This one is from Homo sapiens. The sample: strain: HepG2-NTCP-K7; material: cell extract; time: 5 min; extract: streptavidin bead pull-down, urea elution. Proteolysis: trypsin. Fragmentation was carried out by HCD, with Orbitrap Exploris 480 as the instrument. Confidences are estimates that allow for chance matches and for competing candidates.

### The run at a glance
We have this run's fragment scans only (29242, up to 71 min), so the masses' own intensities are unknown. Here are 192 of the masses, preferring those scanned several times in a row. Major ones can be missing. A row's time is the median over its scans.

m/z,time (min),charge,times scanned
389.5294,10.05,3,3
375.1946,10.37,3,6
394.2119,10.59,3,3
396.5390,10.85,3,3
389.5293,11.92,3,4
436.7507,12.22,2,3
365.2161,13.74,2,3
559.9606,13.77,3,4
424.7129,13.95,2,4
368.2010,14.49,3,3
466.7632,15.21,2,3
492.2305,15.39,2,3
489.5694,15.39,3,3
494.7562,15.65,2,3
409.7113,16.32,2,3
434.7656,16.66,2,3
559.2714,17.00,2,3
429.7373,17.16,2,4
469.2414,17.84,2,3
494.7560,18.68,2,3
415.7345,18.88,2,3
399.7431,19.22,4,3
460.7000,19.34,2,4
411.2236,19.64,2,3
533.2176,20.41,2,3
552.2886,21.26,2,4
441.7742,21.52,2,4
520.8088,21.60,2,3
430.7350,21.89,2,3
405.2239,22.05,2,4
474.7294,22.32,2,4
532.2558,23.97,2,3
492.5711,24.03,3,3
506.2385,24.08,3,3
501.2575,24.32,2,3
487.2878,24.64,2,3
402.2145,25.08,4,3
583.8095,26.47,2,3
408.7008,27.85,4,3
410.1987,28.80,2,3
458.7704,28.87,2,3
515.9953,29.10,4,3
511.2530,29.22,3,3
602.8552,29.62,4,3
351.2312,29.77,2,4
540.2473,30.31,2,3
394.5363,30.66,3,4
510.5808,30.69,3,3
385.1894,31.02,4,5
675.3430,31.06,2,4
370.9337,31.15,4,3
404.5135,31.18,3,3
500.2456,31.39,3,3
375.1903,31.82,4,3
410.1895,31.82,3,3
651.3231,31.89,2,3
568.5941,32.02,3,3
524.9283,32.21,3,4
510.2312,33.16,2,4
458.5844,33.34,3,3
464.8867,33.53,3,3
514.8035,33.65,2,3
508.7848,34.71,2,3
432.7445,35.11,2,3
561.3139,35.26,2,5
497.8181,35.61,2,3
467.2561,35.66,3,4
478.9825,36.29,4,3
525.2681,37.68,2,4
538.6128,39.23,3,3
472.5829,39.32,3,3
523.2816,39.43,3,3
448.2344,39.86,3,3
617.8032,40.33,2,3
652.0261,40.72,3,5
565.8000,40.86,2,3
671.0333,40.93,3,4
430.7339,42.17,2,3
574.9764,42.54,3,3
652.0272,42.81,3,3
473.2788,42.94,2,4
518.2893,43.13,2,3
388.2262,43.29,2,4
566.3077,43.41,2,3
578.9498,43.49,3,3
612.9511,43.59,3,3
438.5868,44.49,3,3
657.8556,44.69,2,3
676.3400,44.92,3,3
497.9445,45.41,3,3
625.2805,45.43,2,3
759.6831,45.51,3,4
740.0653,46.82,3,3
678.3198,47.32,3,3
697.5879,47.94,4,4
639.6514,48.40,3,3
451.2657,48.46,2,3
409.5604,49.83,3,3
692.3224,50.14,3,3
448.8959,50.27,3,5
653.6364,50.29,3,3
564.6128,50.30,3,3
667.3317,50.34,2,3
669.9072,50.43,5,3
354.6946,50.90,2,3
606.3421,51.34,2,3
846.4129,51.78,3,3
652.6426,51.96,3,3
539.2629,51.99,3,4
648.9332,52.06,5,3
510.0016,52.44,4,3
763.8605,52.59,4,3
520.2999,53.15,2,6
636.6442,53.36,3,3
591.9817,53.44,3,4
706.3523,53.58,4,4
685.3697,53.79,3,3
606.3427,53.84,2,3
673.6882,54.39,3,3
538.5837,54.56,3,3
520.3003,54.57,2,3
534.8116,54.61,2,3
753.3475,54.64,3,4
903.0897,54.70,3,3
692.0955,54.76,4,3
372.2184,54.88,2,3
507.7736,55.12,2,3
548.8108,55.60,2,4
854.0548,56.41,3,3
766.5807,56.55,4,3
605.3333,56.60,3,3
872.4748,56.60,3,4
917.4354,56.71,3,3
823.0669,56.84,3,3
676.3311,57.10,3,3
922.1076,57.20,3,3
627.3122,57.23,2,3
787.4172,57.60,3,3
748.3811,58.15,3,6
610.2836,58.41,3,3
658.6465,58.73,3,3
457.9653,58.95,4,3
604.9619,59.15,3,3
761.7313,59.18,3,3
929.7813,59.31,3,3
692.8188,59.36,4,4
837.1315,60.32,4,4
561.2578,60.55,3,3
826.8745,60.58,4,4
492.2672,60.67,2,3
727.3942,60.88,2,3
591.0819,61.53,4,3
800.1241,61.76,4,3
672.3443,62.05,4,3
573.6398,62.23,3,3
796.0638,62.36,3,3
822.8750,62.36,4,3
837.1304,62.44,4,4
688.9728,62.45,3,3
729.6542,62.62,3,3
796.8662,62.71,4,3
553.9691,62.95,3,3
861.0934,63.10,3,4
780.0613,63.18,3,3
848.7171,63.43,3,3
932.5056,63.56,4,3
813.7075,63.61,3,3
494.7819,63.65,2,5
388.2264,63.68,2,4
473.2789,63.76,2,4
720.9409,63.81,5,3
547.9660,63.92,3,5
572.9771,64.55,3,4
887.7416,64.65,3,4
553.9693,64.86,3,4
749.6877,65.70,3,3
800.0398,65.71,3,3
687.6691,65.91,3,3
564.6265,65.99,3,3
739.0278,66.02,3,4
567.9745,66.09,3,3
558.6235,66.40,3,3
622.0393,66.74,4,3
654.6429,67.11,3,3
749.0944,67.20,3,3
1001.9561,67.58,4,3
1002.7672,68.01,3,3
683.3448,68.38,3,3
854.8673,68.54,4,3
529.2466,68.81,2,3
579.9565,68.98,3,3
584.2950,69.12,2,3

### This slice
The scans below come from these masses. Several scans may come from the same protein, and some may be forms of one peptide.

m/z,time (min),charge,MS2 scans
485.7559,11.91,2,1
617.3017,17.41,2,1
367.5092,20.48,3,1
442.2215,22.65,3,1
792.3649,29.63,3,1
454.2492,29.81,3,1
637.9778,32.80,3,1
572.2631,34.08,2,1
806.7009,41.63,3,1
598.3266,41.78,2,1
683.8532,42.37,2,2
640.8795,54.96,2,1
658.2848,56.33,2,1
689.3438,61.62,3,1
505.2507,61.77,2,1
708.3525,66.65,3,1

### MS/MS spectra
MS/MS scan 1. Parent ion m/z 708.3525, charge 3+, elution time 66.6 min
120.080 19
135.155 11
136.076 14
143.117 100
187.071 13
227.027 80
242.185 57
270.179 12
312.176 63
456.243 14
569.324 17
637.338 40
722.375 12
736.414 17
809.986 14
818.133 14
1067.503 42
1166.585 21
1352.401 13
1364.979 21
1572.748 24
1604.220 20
Peak labels: 312.176 = y2, 637.338 = y5, 736.414 = y6, 1067.503 = y9, 1166.585 = y10, 270.179 = b2, 456.243 = b4, 569.324 = b5, 143.117 = a1, 242.185 = a2, 187.071 = int(GE)
Suggested sequence: [+57.0215]-IVGELEQMVSEDVPLDHR
Certainty: uncertain, 40%
From: Vigilin (HDLBP, Q00341), if the peptide is right

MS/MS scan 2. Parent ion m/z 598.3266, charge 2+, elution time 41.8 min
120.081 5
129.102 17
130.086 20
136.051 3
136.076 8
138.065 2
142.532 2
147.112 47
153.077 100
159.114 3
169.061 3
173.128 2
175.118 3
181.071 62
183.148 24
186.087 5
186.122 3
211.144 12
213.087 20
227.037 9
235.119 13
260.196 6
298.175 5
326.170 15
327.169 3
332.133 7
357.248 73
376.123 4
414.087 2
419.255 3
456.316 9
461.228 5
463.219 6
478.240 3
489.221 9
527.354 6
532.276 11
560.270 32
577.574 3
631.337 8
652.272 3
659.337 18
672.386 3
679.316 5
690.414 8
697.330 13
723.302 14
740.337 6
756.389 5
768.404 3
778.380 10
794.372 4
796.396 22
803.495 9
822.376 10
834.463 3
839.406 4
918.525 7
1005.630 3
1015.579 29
Peak labels: 147.112 = y1, 260.196 = y2, 357.248 = y3, 456.316 = y4, 527.354 = y5, 690.414 = y6, 803.495 = y7, 918.525 = y8, 1015.579 = y9, 181.071 = b1, 740.337 = b6, 839.406 = b7, 129.102 = y1-H2O, 130.086 = y1-NH3, 153.077 = a1, 183.148 = int(PI-CO), 211.144 = int(PI), 213.087 = int(PD), 326.170 = int(PDI), 463.219 = int(DIYA), 560.270 = int(PDIYA), 659.337 = int(PDIYAV), 136.076 = imm. Y
Suggested sequence: [+43.0058]-HPDIYAVPIK
Certainty: probable, 90%
From: Tight junction protein 2 (TJP2, Q9UDY2)

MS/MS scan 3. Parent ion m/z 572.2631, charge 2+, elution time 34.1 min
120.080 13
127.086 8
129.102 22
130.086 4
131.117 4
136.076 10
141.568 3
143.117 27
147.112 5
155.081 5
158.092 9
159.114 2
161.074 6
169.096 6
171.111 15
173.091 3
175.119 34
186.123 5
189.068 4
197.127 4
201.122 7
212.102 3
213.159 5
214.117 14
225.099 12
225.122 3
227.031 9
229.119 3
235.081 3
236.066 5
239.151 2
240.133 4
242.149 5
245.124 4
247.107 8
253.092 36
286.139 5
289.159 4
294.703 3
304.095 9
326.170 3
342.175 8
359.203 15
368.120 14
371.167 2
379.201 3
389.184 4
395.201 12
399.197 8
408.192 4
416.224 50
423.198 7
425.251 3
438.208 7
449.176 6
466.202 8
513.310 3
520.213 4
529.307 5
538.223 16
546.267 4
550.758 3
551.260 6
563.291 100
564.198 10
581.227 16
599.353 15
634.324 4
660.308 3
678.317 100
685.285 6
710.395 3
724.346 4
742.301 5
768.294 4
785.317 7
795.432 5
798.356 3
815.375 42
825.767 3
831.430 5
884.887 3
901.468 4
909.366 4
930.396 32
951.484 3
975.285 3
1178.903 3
Peak labels: 175.119 = y1, 359.203 = y3, 416.224 = y4, 563.291 = y5, 678.317 = y6, 815.375 = y7, 408.192 = y7^2, 930.396 = y8, 214.117 = b2, 466.202 = b4, 581.227 = b5, 785.317 = b7, 158.092 = y1-NH3, 245.124 = y2-NH3, 342.175 = y3-NH3, 399.197 = y4-NH3, 546.267 = y5-NH3, 660.308 = y6-H2O, 798.356 = y7-NH3, 186.123 = a2, 438.208 = a4, 127.086 = int(GP-CO), 155.081 = int(GP), 201.122 = int(LD-CO), 225.099 = int(DH-CO), 229.119 = int(LD), 253.092 = int(DH), 368.120 = int(DHD), 120.080 = imm. F
Suggested sequence: [+43.0058]-GLDHDFGPSR
Certainty: probable, 90%
From: Tight junction protein 2 (TJP2, Q9UDY2)

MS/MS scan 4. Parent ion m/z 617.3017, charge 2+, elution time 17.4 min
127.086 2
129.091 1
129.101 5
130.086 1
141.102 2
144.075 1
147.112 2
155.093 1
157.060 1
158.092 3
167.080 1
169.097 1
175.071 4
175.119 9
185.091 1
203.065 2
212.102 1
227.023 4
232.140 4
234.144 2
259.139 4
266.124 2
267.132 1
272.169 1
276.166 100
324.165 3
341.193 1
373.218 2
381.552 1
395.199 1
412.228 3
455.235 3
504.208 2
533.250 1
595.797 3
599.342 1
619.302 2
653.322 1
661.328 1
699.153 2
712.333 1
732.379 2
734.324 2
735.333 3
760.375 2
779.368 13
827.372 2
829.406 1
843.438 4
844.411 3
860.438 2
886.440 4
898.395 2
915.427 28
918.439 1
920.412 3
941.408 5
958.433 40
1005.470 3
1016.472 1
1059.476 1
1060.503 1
Peak labels: 175.119 = y1, 276.166 = y2, 779.368 = y6, 212.102 = b2, 455.235 = b4, 958.433 = b8, 1059.476 = b9, 158.092 = y1-NH3, 259.139 = y2-NH3, 918.439 = y7-NH3, 1005.470 = y8-NH3, 941.408 = b8-NH3, 167.080 = int(PS-H2O), 185.091 = int(PS), 341.193 = int(PSR), 504.208 = int(PYQD)
Suggested sequence: [+43.0058]-APSRPYQDTR
Certainty: outside chance, 35%
From: Tight junction protein 2 (TJP2, Q9UDY2), if the peptide is right

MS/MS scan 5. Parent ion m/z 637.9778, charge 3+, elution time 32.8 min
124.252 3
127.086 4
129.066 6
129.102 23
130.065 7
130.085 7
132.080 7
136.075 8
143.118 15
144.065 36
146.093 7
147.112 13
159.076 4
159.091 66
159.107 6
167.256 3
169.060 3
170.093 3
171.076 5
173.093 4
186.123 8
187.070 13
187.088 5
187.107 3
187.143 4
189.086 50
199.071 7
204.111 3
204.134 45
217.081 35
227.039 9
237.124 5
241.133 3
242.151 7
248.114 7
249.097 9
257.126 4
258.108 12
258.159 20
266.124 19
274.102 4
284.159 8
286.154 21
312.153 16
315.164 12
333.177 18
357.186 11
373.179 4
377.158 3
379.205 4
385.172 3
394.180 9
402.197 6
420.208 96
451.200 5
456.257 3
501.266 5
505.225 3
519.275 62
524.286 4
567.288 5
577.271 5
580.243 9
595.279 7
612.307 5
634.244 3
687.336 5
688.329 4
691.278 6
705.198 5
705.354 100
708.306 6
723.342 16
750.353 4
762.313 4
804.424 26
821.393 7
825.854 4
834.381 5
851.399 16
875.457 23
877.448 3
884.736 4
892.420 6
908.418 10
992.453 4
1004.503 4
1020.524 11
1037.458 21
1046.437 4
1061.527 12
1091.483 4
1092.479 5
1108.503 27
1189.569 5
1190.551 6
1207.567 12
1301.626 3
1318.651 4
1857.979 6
Peak labels: 147.112 = y1, 204.134 = y2, 333.177 = y3, 420.208 = y4, 519.275 = y5, 705.354 = y6, 804.424 = y7, 875.457 = y8, 1004.503 = y9, 1061.527 = y10, 1189.569 = y11, 217.081 = b2, 595.279 = b5, 723.342 = b6, 851.399 = b7, 908.418 = b8, 1037.458 = b9, 1108.503 = b10, 1207.567 = b11, 129.102 = y1-H2O, 130.085 = y1-NH3, 186.123 = y2-H2O, 187.107 = y2-NH3, 315.164 = y3-H2O, 402.197 = y4-H2O, 501.266 = y5-H2O, 688.329 = y6-NH3, 199.071 = b2-H2O, 312.153 = b3-H2O, 577.271 = b5-H2O, 1091.483 = b10-NH3, 1190.551 = b11-NH3, 189.086 = a2, 567.288 = a5, 159.076 = int(GE-CO), 169.060 = int(GE-H2O), 187.070 = int(GE), 242.151 = int(IQ), 257.126 = int(QQ), 258.108 = int(GEA), 258.159 = int(VW-CO), 266.124 = int(QH), 274.102 = int(SEG), 286.154 = int(VW), 379.205 = int(IQH), 394.180 = int(QHQ), 451.200 = int(HQQG), 456.257 = int(AVWV), 159.091 = imm. W, 1092.479 = b10-NH3 iso1
Suggested sequence: DTIQHQQGEAVWVSEGK
Certainty: secure, 99%
From: Tight junction protein 2 (TJP2, Q9UDY2)

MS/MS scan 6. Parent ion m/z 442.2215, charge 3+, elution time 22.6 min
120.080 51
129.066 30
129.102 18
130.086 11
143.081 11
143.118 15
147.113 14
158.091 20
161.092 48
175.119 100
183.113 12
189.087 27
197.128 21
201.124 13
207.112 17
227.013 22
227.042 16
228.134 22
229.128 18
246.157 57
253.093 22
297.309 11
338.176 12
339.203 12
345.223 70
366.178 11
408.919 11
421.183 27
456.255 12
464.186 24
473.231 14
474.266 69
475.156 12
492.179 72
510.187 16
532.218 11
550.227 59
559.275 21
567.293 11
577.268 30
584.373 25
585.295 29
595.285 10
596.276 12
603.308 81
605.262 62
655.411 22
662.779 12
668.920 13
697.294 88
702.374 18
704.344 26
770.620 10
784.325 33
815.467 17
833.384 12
Peak labels: 175.119 = y1, 246.157 = y2, 345.223 = y3, 474.266 = y4, 603.308 = y5, 702.374 = y6, 815.467 = y7, 510.187 = b4, 158.091 = y1-NH3, 229.128 = y2-NH3, 456.255 = y4-H2O, 585.295 = y5-H2O, 492.179 = b4-H2O, 605.262 = b5-H2O, 704.344 = b6-H2O, 833.384 = b7-H2O, 253.093 = int(DH), 366.178 = int(DHL)
Suggested sequence: EQDHLVEEVAR
Certainty: secure, 99%
From: HAUS augmin-like complex subunit 6 (HAUS6, Q7Z4H7)
Probable co-eluting peptide: TSFEMDR, 2+, precursor 443.19. Ions: 189.087 = b2, 421.183 = y3, 550.227 = y4, 697.294 = y5, 784.325 = y6

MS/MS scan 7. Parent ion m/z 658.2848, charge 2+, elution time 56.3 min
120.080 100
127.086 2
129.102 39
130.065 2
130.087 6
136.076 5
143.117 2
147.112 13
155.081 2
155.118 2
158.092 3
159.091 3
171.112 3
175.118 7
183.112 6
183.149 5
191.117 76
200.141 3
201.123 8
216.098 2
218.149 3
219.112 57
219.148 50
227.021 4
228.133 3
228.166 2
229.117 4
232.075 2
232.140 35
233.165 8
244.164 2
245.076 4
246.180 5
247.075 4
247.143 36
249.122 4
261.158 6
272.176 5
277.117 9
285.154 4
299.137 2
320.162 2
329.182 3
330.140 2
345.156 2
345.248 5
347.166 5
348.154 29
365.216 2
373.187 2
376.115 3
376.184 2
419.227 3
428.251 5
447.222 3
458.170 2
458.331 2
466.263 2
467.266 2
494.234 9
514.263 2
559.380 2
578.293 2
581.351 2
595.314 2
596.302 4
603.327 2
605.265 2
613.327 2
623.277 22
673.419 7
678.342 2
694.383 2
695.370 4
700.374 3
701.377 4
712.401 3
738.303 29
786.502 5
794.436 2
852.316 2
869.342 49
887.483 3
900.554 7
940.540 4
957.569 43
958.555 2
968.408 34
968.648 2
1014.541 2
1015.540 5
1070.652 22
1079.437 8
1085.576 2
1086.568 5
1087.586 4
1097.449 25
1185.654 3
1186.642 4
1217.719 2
Peak labels: 175.118 = y1, 232.140 = y2, 347.166 = y3, 494.234 = y4, 623.277 = y5, 738.303 = y6, 869.342 = y7, 968.408 = y8, 1097.449 = y9, 219.112 = b2, 348.154 = b3, 447.222 = b4, 158.092 = y1-NH3, 605.265 = y5-H2O, 852.316 = y7-NH3, 1079.437 = y9-H2O, 330.140 = b3-H2O, 191.117 = a2, 320.162 = a3, 419.227 = a4, 201.123 = int(EV-CO), 229.117 = int(EV), 245.076 = int(DE), 247.075 = int(MD), 249.122 = int(FE-CO), 277.117 = int(FE), 376.115 = int(MDE), 376.184 = int(FEV), 120.080 = imm. F
Suggested sequence: AFEVMDEFDGR
Certainty: secure, 99%
From: Tight junction protein 2 (TJP2, Q9UDY2)
Probable co-eluting peptide: VFIGNLNTLVVK, 2+, precursor 658.90. Ions: 147.112 = y1, 246.180 = y2, 247.143 = b2, 345.248 = y3, 458.331 = y4, 559.380 = y5, 673.419 = y6, 786.502 = y7, 900.554 = y8, 957.569 = y9, 1070.652 = y10, 1217.719 = y11

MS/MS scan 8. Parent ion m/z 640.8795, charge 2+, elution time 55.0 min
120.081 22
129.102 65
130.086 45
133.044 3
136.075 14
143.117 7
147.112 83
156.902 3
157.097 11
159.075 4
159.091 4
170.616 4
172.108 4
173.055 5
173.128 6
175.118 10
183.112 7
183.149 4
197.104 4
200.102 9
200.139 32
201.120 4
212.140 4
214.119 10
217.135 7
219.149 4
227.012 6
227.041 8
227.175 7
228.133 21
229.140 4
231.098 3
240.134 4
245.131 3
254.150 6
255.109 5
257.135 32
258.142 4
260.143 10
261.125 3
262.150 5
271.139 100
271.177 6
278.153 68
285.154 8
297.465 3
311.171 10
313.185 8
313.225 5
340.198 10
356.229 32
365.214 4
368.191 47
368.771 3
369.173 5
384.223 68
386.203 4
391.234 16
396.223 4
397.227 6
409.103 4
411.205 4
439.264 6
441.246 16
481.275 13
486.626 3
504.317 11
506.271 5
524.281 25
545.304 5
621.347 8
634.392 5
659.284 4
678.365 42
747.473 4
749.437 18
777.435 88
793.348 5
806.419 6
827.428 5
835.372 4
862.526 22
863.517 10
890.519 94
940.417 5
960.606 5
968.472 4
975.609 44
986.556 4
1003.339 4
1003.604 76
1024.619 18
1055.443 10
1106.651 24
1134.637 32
Peak labels: 147.112 = y1, 278.153 = y2, 391.234 = y3, 504.317 = y4, 1024.619 = y10, 257.135 = b2, 411.205 = b4, 621.347 = b6, 311.171 = b6^2, 678.365 = b7, 777.435 = b8, 890.519 = b9, 1003.604 = b10, 1134.637 = b11, 129.102 = y1-H2O, 130.086 = y1-NH3, 260.143 = y2-H2O, 261.125 = y2-NH3, 229.140 = a2, 749.437 = a8, 862.526 = a9, 975.609 = a10, 1106.651 = a11, 157.097 = int(GV), 217.135 = int(LM-CO), 227.175 = int(LL), 245.131 = int(LM), 365.214 = int(PGPI)
Suggested sequence: [+43.0058]-GRPGPIGVLLMK
Certainty: outside chance, 35%
From: Tight junction protein 2 (TJP2, Q9UDY2), if the peptide is right

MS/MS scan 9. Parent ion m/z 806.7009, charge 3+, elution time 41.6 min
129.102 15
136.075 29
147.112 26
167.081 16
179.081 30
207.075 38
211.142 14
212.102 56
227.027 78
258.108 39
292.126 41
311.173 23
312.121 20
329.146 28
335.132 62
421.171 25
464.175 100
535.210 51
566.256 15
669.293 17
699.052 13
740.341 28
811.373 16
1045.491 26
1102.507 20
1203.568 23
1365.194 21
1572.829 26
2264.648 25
Peak labels: 147.112 = y1, 669.293 = y6, 740.341 = y7, 811.373 = y8, 1045.491 = y10, 1102.507 = y11, 1203.568 = y12, 207.075 = b1, 335.132 = b2, 464.175 = b3, 535.210 = b4, 129.102 = y1-H2O, 179.081 = a1, 212.102 = int(PN), 258.108 = int(QE), 329.146 = int(QEA), 136.075 = imm. Y
Suggested sequence: [+43.0058]-YQEAAPNVANNTGPHAASC[+57.0215]FGAK
Certainty: probable, 90%
From: Catenin delta-1 (CTNND1, O60716)

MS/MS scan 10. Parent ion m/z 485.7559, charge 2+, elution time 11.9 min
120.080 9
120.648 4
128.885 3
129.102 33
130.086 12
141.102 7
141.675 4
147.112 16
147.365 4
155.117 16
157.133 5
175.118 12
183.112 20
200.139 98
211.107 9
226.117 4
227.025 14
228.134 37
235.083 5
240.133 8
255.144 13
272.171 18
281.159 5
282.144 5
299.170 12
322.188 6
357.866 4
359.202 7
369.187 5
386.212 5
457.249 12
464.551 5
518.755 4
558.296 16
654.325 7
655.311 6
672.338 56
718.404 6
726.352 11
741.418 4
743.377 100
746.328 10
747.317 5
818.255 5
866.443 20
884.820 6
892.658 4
Peak labels: 175.118 = y1, 272.171 = y2, 386.212 = y3, 457.249 = y4, 558.296 = y5, 672.338 = y6, 743.377 = y7, 228.134 = b2, 299.170 = b3, 255.144 = y2-NH3, 369.187 = y3-NH3, 654.325 = y6-H2O, 655.311 = y6-NH3, 726.352 = y7-NH3, 211.107 = b2-NH3, 281.159 = b3-H2O, 282.144 = b3-NH3, 200.139 = a2
Suggested sequence: NLANTANPR
Certainty: secure, 99%
From: CTTNBP2 N-terminal-like protein (CTTNBP2NL, Q9P2B4)

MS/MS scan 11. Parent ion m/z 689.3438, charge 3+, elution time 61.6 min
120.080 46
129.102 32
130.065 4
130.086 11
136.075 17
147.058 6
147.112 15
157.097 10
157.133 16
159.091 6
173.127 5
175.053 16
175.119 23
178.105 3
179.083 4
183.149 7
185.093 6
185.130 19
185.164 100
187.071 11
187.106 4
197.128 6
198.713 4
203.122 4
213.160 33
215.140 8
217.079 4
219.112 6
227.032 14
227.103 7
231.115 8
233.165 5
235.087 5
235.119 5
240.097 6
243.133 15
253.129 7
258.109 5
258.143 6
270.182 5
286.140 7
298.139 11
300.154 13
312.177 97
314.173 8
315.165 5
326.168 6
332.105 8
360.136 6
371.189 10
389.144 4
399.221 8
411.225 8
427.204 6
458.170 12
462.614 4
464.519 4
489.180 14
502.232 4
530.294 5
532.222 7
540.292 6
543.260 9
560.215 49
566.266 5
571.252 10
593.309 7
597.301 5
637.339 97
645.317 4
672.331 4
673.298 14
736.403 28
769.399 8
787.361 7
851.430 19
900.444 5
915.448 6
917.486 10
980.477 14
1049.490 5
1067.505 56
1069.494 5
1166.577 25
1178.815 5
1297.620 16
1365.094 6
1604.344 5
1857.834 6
Peak labels: 175.119 = y1, 312.177 = y2, 427.204 = y3, 540.292 = y4, 637.339 = y5, 736.403 = y6, 851.430 = y7, 980.477 = y8, 1067.505 = y9, 1166.577 = y10, 1297.620 = y11, 213.160 = b2, 270.182 = b3, 399.221 = b4, 769.399 = b7, 900.444 = b8, 1049.490 = y9-H2O, 185.164 = a2, 129.102 = int(VG-CO), 157.097 = int(VG), 187.071 = int(GE), 187.106 = int(VS), 197.128 = int(VP), 203.122 = int(MV-CO), 215.140 = int(EL-CO), 217.079 = int(SE), 231.115 = int(MV), 240.097 = int(EQ-H2O), 243.133 = int(EL), 258.109 = int(EQ), 286.140 = int(VGE), 300.154 = int(GEL), 326.168 = int(PLD), 371.189 = int(LEQ), 502.232 = int(LEQM)
Suggested sequence: IVGELEQMVSEDVPLDHR
Certainty: secure, 99%
From: Vigilin (HDLBP, Q00341)

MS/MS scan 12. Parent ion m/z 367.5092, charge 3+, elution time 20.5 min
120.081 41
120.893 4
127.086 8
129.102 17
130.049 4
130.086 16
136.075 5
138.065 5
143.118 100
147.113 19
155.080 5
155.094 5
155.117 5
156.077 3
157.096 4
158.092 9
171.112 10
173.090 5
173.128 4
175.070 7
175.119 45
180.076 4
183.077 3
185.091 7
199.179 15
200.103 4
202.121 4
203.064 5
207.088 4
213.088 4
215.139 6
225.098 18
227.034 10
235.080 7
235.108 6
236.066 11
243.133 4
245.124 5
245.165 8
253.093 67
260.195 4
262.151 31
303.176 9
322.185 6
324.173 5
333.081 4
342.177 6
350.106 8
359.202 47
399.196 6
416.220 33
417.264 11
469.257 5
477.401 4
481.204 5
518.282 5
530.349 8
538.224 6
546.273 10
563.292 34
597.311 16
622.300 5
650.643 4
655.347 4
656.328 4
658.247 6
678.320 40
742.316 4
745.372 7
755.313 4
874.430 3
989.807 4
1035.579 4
Compared with scan 3, the neutral mass is about 43.01 Da lighter. Recurring here: scan 3's y1, y3, y4, y5 and y6. Shifted by that mass: that scan's b2 to 171.112, b5 to 538.224, b7 to 742.316.
Peak labels: 175.119 = y1, 262.151 = y2, 359.202 = y3, 416.220 = y4, 563.292 = y5, 678.320 = y6, 171.112 = b2, 538.224 = b5, 742.316 = b7, 158.092 = y1-NH3, 245.124 = y2-NH3, 342.177 = y3-NH3, 399.196 = y4-NH3, 200.103 = y4-NH3^2, 546.273 = y5-NH3, 143.118 = a2, 127.086 = int(GP-CO), 155.080 = int(GP), 157.096 = int(PS-CO), 185.091 = int(PS), 225.098 = int(DH-CO), 253.093 = int(DH), 481.204 = int(LDHD), 120.081 = imm. F
Suggested sequence: GLDHDFGPSR
Certainty: secure, 99%
From: Tight junction protein 2 (TJP2, Q9UDY2)

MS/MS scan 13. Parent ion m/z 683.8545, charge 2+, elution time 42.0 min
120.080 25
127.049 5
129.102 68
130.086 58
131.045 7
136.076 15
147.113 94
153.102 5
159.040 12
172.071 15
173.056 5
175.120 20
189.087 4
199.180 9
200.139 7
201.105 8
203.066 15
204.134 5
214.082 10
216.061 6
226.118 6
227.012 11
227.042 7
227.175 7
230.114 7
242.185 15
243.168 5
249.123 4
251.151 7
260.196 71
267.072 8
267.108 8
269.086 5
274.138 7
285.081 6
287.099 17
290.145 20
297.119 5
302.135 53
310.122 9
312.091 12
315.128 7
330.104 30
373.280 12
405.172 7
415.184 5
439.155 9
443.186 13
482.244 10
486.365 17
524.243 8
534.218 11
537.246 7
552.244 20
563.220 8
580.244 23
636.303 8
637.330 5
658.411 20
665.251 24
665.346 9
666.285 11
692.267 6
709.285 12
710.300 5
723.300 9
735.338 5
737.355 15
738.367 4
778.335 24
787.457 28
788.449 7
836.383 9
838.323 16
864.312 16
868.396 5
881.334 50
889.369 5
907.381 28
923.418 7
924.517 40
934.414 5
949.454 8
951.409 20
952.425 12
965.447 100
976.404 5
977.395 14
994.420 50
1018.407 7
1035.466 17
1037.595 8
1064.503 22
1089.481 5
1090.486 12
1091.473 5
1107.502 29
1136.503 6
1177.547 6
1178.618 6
Peak labels: 147.113 = y1, 260.196 = y2, 373.280 = y3, 486.365 = y4, 658.411 = y6, 787.457 = y7, 924.517 = y8, 1037.595 = y9, 159.040 = b1, 216.061 = b2, 330.104 = b3, 443.186 = b4, 580.244 = b5, 709.285 = b6, 881.334 = b8, 994.420 = b9, 1107.502 = b10, 129.102 = y1-H2O, 130.086 = y1-NH3, 242.185 = y2-H2O, 243.168 = y2-NH3, 312.091 = b3-H2O, 563.220 = b5-NH3, 692.267 = b6-NH3, 864.312 = b8-NH3, 976.404 = b9-H2O, 977.395 = b9-NH3, 1090.486 = b10-NH3, 131.045 = a1, 172.071 = int(GN), 173.056 = int(GD), 199.180 = int(II-CO), 227.175 = int(II), 251.151 = int(LH), 267.108 = int(HE), 415.184 = int(EGDI), 439.155 = int(HEGD)
Suggested sequence: [+43.0058]-DGNLHEGDIILK
Certainty: favoured, 80%
From: Tight junction protein 2 (TJP2, Q9UDY2), if the peptide is right

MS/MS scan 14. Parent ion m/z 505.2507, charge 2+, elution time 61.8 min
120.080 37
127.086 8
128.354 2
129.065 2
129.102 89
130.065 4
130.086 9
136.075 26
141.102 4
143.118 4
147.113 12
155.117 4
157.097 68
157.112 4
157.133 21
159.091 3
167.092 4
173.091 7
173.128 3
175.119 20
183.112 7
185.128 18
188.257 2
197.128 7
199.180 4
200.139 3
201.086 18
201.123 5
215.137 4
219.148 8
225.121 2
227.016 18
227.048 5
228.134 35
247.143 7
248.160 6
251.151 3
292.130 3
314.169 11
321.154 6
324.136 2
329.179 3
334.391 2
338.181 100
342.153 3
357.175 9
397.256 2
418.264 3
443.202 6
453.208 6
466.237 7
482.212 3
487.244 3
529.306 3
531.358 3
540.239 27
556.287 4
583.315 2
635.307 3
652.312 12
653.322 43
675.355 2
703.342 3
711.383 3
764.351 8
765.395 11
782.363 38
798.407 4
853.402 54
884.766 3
Peak labels: 175.119 = y1, 338.181 = y2, 453.208 = y3, 540.239 = y4, 653.322 = y5, 782.363 = y6, 853.402 = y7, 157.097 = b1, 228.134 = b2, 357.175 = b3, 321.154 = y2-NH3, 635.307 = y5-H2O, 764.351 = y6-H2O, 129.102 = a1, 200.139 = a2, 329.179 = a3, 173.091 = int(AE-CO), 173.128 = int(LS-CO), 183.112 = int(LS-H2O), 201.086 = int(AE), 201.123 = int(LS), 314.169 = int(AEL), 136.075 = imm. Y
Suggested sequence: [+43.0058]-LAELSDYR
Certainty: probable, 90%
From: RNA-binding protein 14 (RBM14, Q96PK6)

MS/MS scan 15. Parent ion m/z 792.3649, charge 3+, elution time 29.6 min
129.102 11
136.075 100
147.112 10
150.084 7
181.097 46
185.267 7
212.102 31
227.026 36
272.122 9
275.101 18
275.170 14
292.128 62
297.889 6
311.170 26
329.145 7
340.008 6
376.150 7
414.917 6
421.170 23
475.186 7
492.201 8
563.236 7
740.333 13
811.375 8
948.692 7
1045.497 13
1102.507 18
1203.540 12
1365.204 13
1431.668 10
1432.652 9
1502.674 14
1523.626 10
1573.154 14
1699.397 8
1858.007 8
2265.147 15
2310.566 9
Compared with scan 9, this peptide measures about 43.01 Da lighter. The peaks in common include scan 9's y1, y7, y8, y10 and y11. Moved by the same mass: scan 9's b2 to 292.128, b3 to 421.170, b4 to 492.201.
Peak labels: 147.112 = y1, 275.170 = y3, 740.333 = y7, 811.375 = y8, 1045.497 = y10, 1102.507 = y11, 1203.540 = y12, 1502.674 = y15, 292.128 = b2, 421.170 = b3, 492.201 = b4, 563.236 = b5, 129.102 = y1-H2O, 275.101 = b2-NH3, 475.186 = b4-NH3, 212.102 = int(PN), 272.122 = int(EAA), 311.170 = int(PNV), 329.145 = int(QEA), 136.075 = imm. Y
Suggested sequence: YQEAAPNVANNTGPHAASC[+57.0215]FGAK
Certainty: secure, 99%
From: Catenin delta-1 (CTNND1, O60716)

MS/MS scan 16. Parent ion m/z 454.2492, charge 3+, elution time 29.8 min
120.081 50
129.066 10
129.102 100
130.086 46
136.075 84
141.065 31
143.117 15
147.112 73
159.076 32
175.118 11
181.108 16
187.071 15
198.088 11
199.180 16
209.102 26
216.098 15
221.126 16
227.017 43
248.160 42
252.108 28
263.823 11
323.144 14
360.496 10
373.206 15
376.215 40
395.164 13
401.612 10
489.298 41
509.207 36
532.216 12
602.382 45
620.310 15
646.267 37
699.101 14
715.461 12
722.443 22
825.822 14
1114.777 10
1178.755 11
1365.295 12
Peak labels: 147.112 = y1, 248.160 = y2, 376.215 = y4, 489.298 = y5, 602.382 = y6, 715.461 = y7, 252.108 = b2, 323.144 = b3, 509.207 = b5, 646.267 = b6, 129.102 = y1-H2O, 130.086 = y1-NH3, 395.164 = int(HAGE)
Suggested sequence: [+43.0058]-AHAGEHLLLGATK
Certainty: probable, 90%
From: Hepatocyte nuclear factor 4-alpha (HNF4A, P41235) (or a close relative)

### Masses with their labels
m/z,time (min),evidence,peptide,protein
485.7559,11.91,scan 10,NLANTANPR,CTTNBP2NL
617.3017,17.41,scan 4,[+43.0058]-APSRPYQDTR (only a guess),"TJP2, if the peptide is right"
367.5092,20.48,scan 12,GLDHDFGPSR,TJP2
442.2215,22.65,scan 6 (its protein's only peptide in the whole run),EQDHLVEEVAR,HAUS6 (rests on one peptide)
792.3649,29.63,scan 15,YQEAAPNVANNTGPHAASC[+57.0215]FGAK,CTNND1
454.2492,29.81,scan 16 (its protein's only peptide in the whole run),[+43.0058]-AHAGEHLLLGATK,HNF4A (or a close relative) (rests on one peptide)
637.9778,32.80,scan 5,DTIQHQQGEAVWVSEGK,TJP2
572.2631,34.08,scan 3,[+43.0058]-GLDHDFGPSR,TJP2
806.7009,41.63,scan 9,[+43.0058]-YQEAAPNVANNTGPHAASC[+57.0215]FGAK,CTNND1
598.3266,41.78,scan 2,[+43.0058]-HPDIYAVPIK,TJP2
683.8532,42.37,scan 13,[+43.0058]-DGNLHEGDIILK (uncertain),"TJP2, if the peptide is right"
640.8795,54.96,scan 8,[+43.0058]-GRPGPIGVLLMK (only a guess),"TJP2, if the peptide is right"
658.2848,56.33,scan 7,AFEVMDEFDGR,TJP2
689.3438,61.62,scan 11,IVGELEQMVSEDVPLDHR,HDLBP
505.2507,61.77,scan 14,[+43.0058]-LAELSDYR,RBM14
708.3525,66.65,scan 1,[+57.0215]-IVGELEQMVSEDVPLDHR (only a guess),"HDLBP, if the peptide is right"

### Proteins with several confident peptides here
- Scans 2, 3, 5, 7 and 12: 4 peptides of Tight junction protein 2 (TJP2, Q9UDY2). These scans cover residues 139-149, 224-233, 873-889 and 1114-1123 of its 1190 residues. Scans 4, 8 and 13 may belong here too.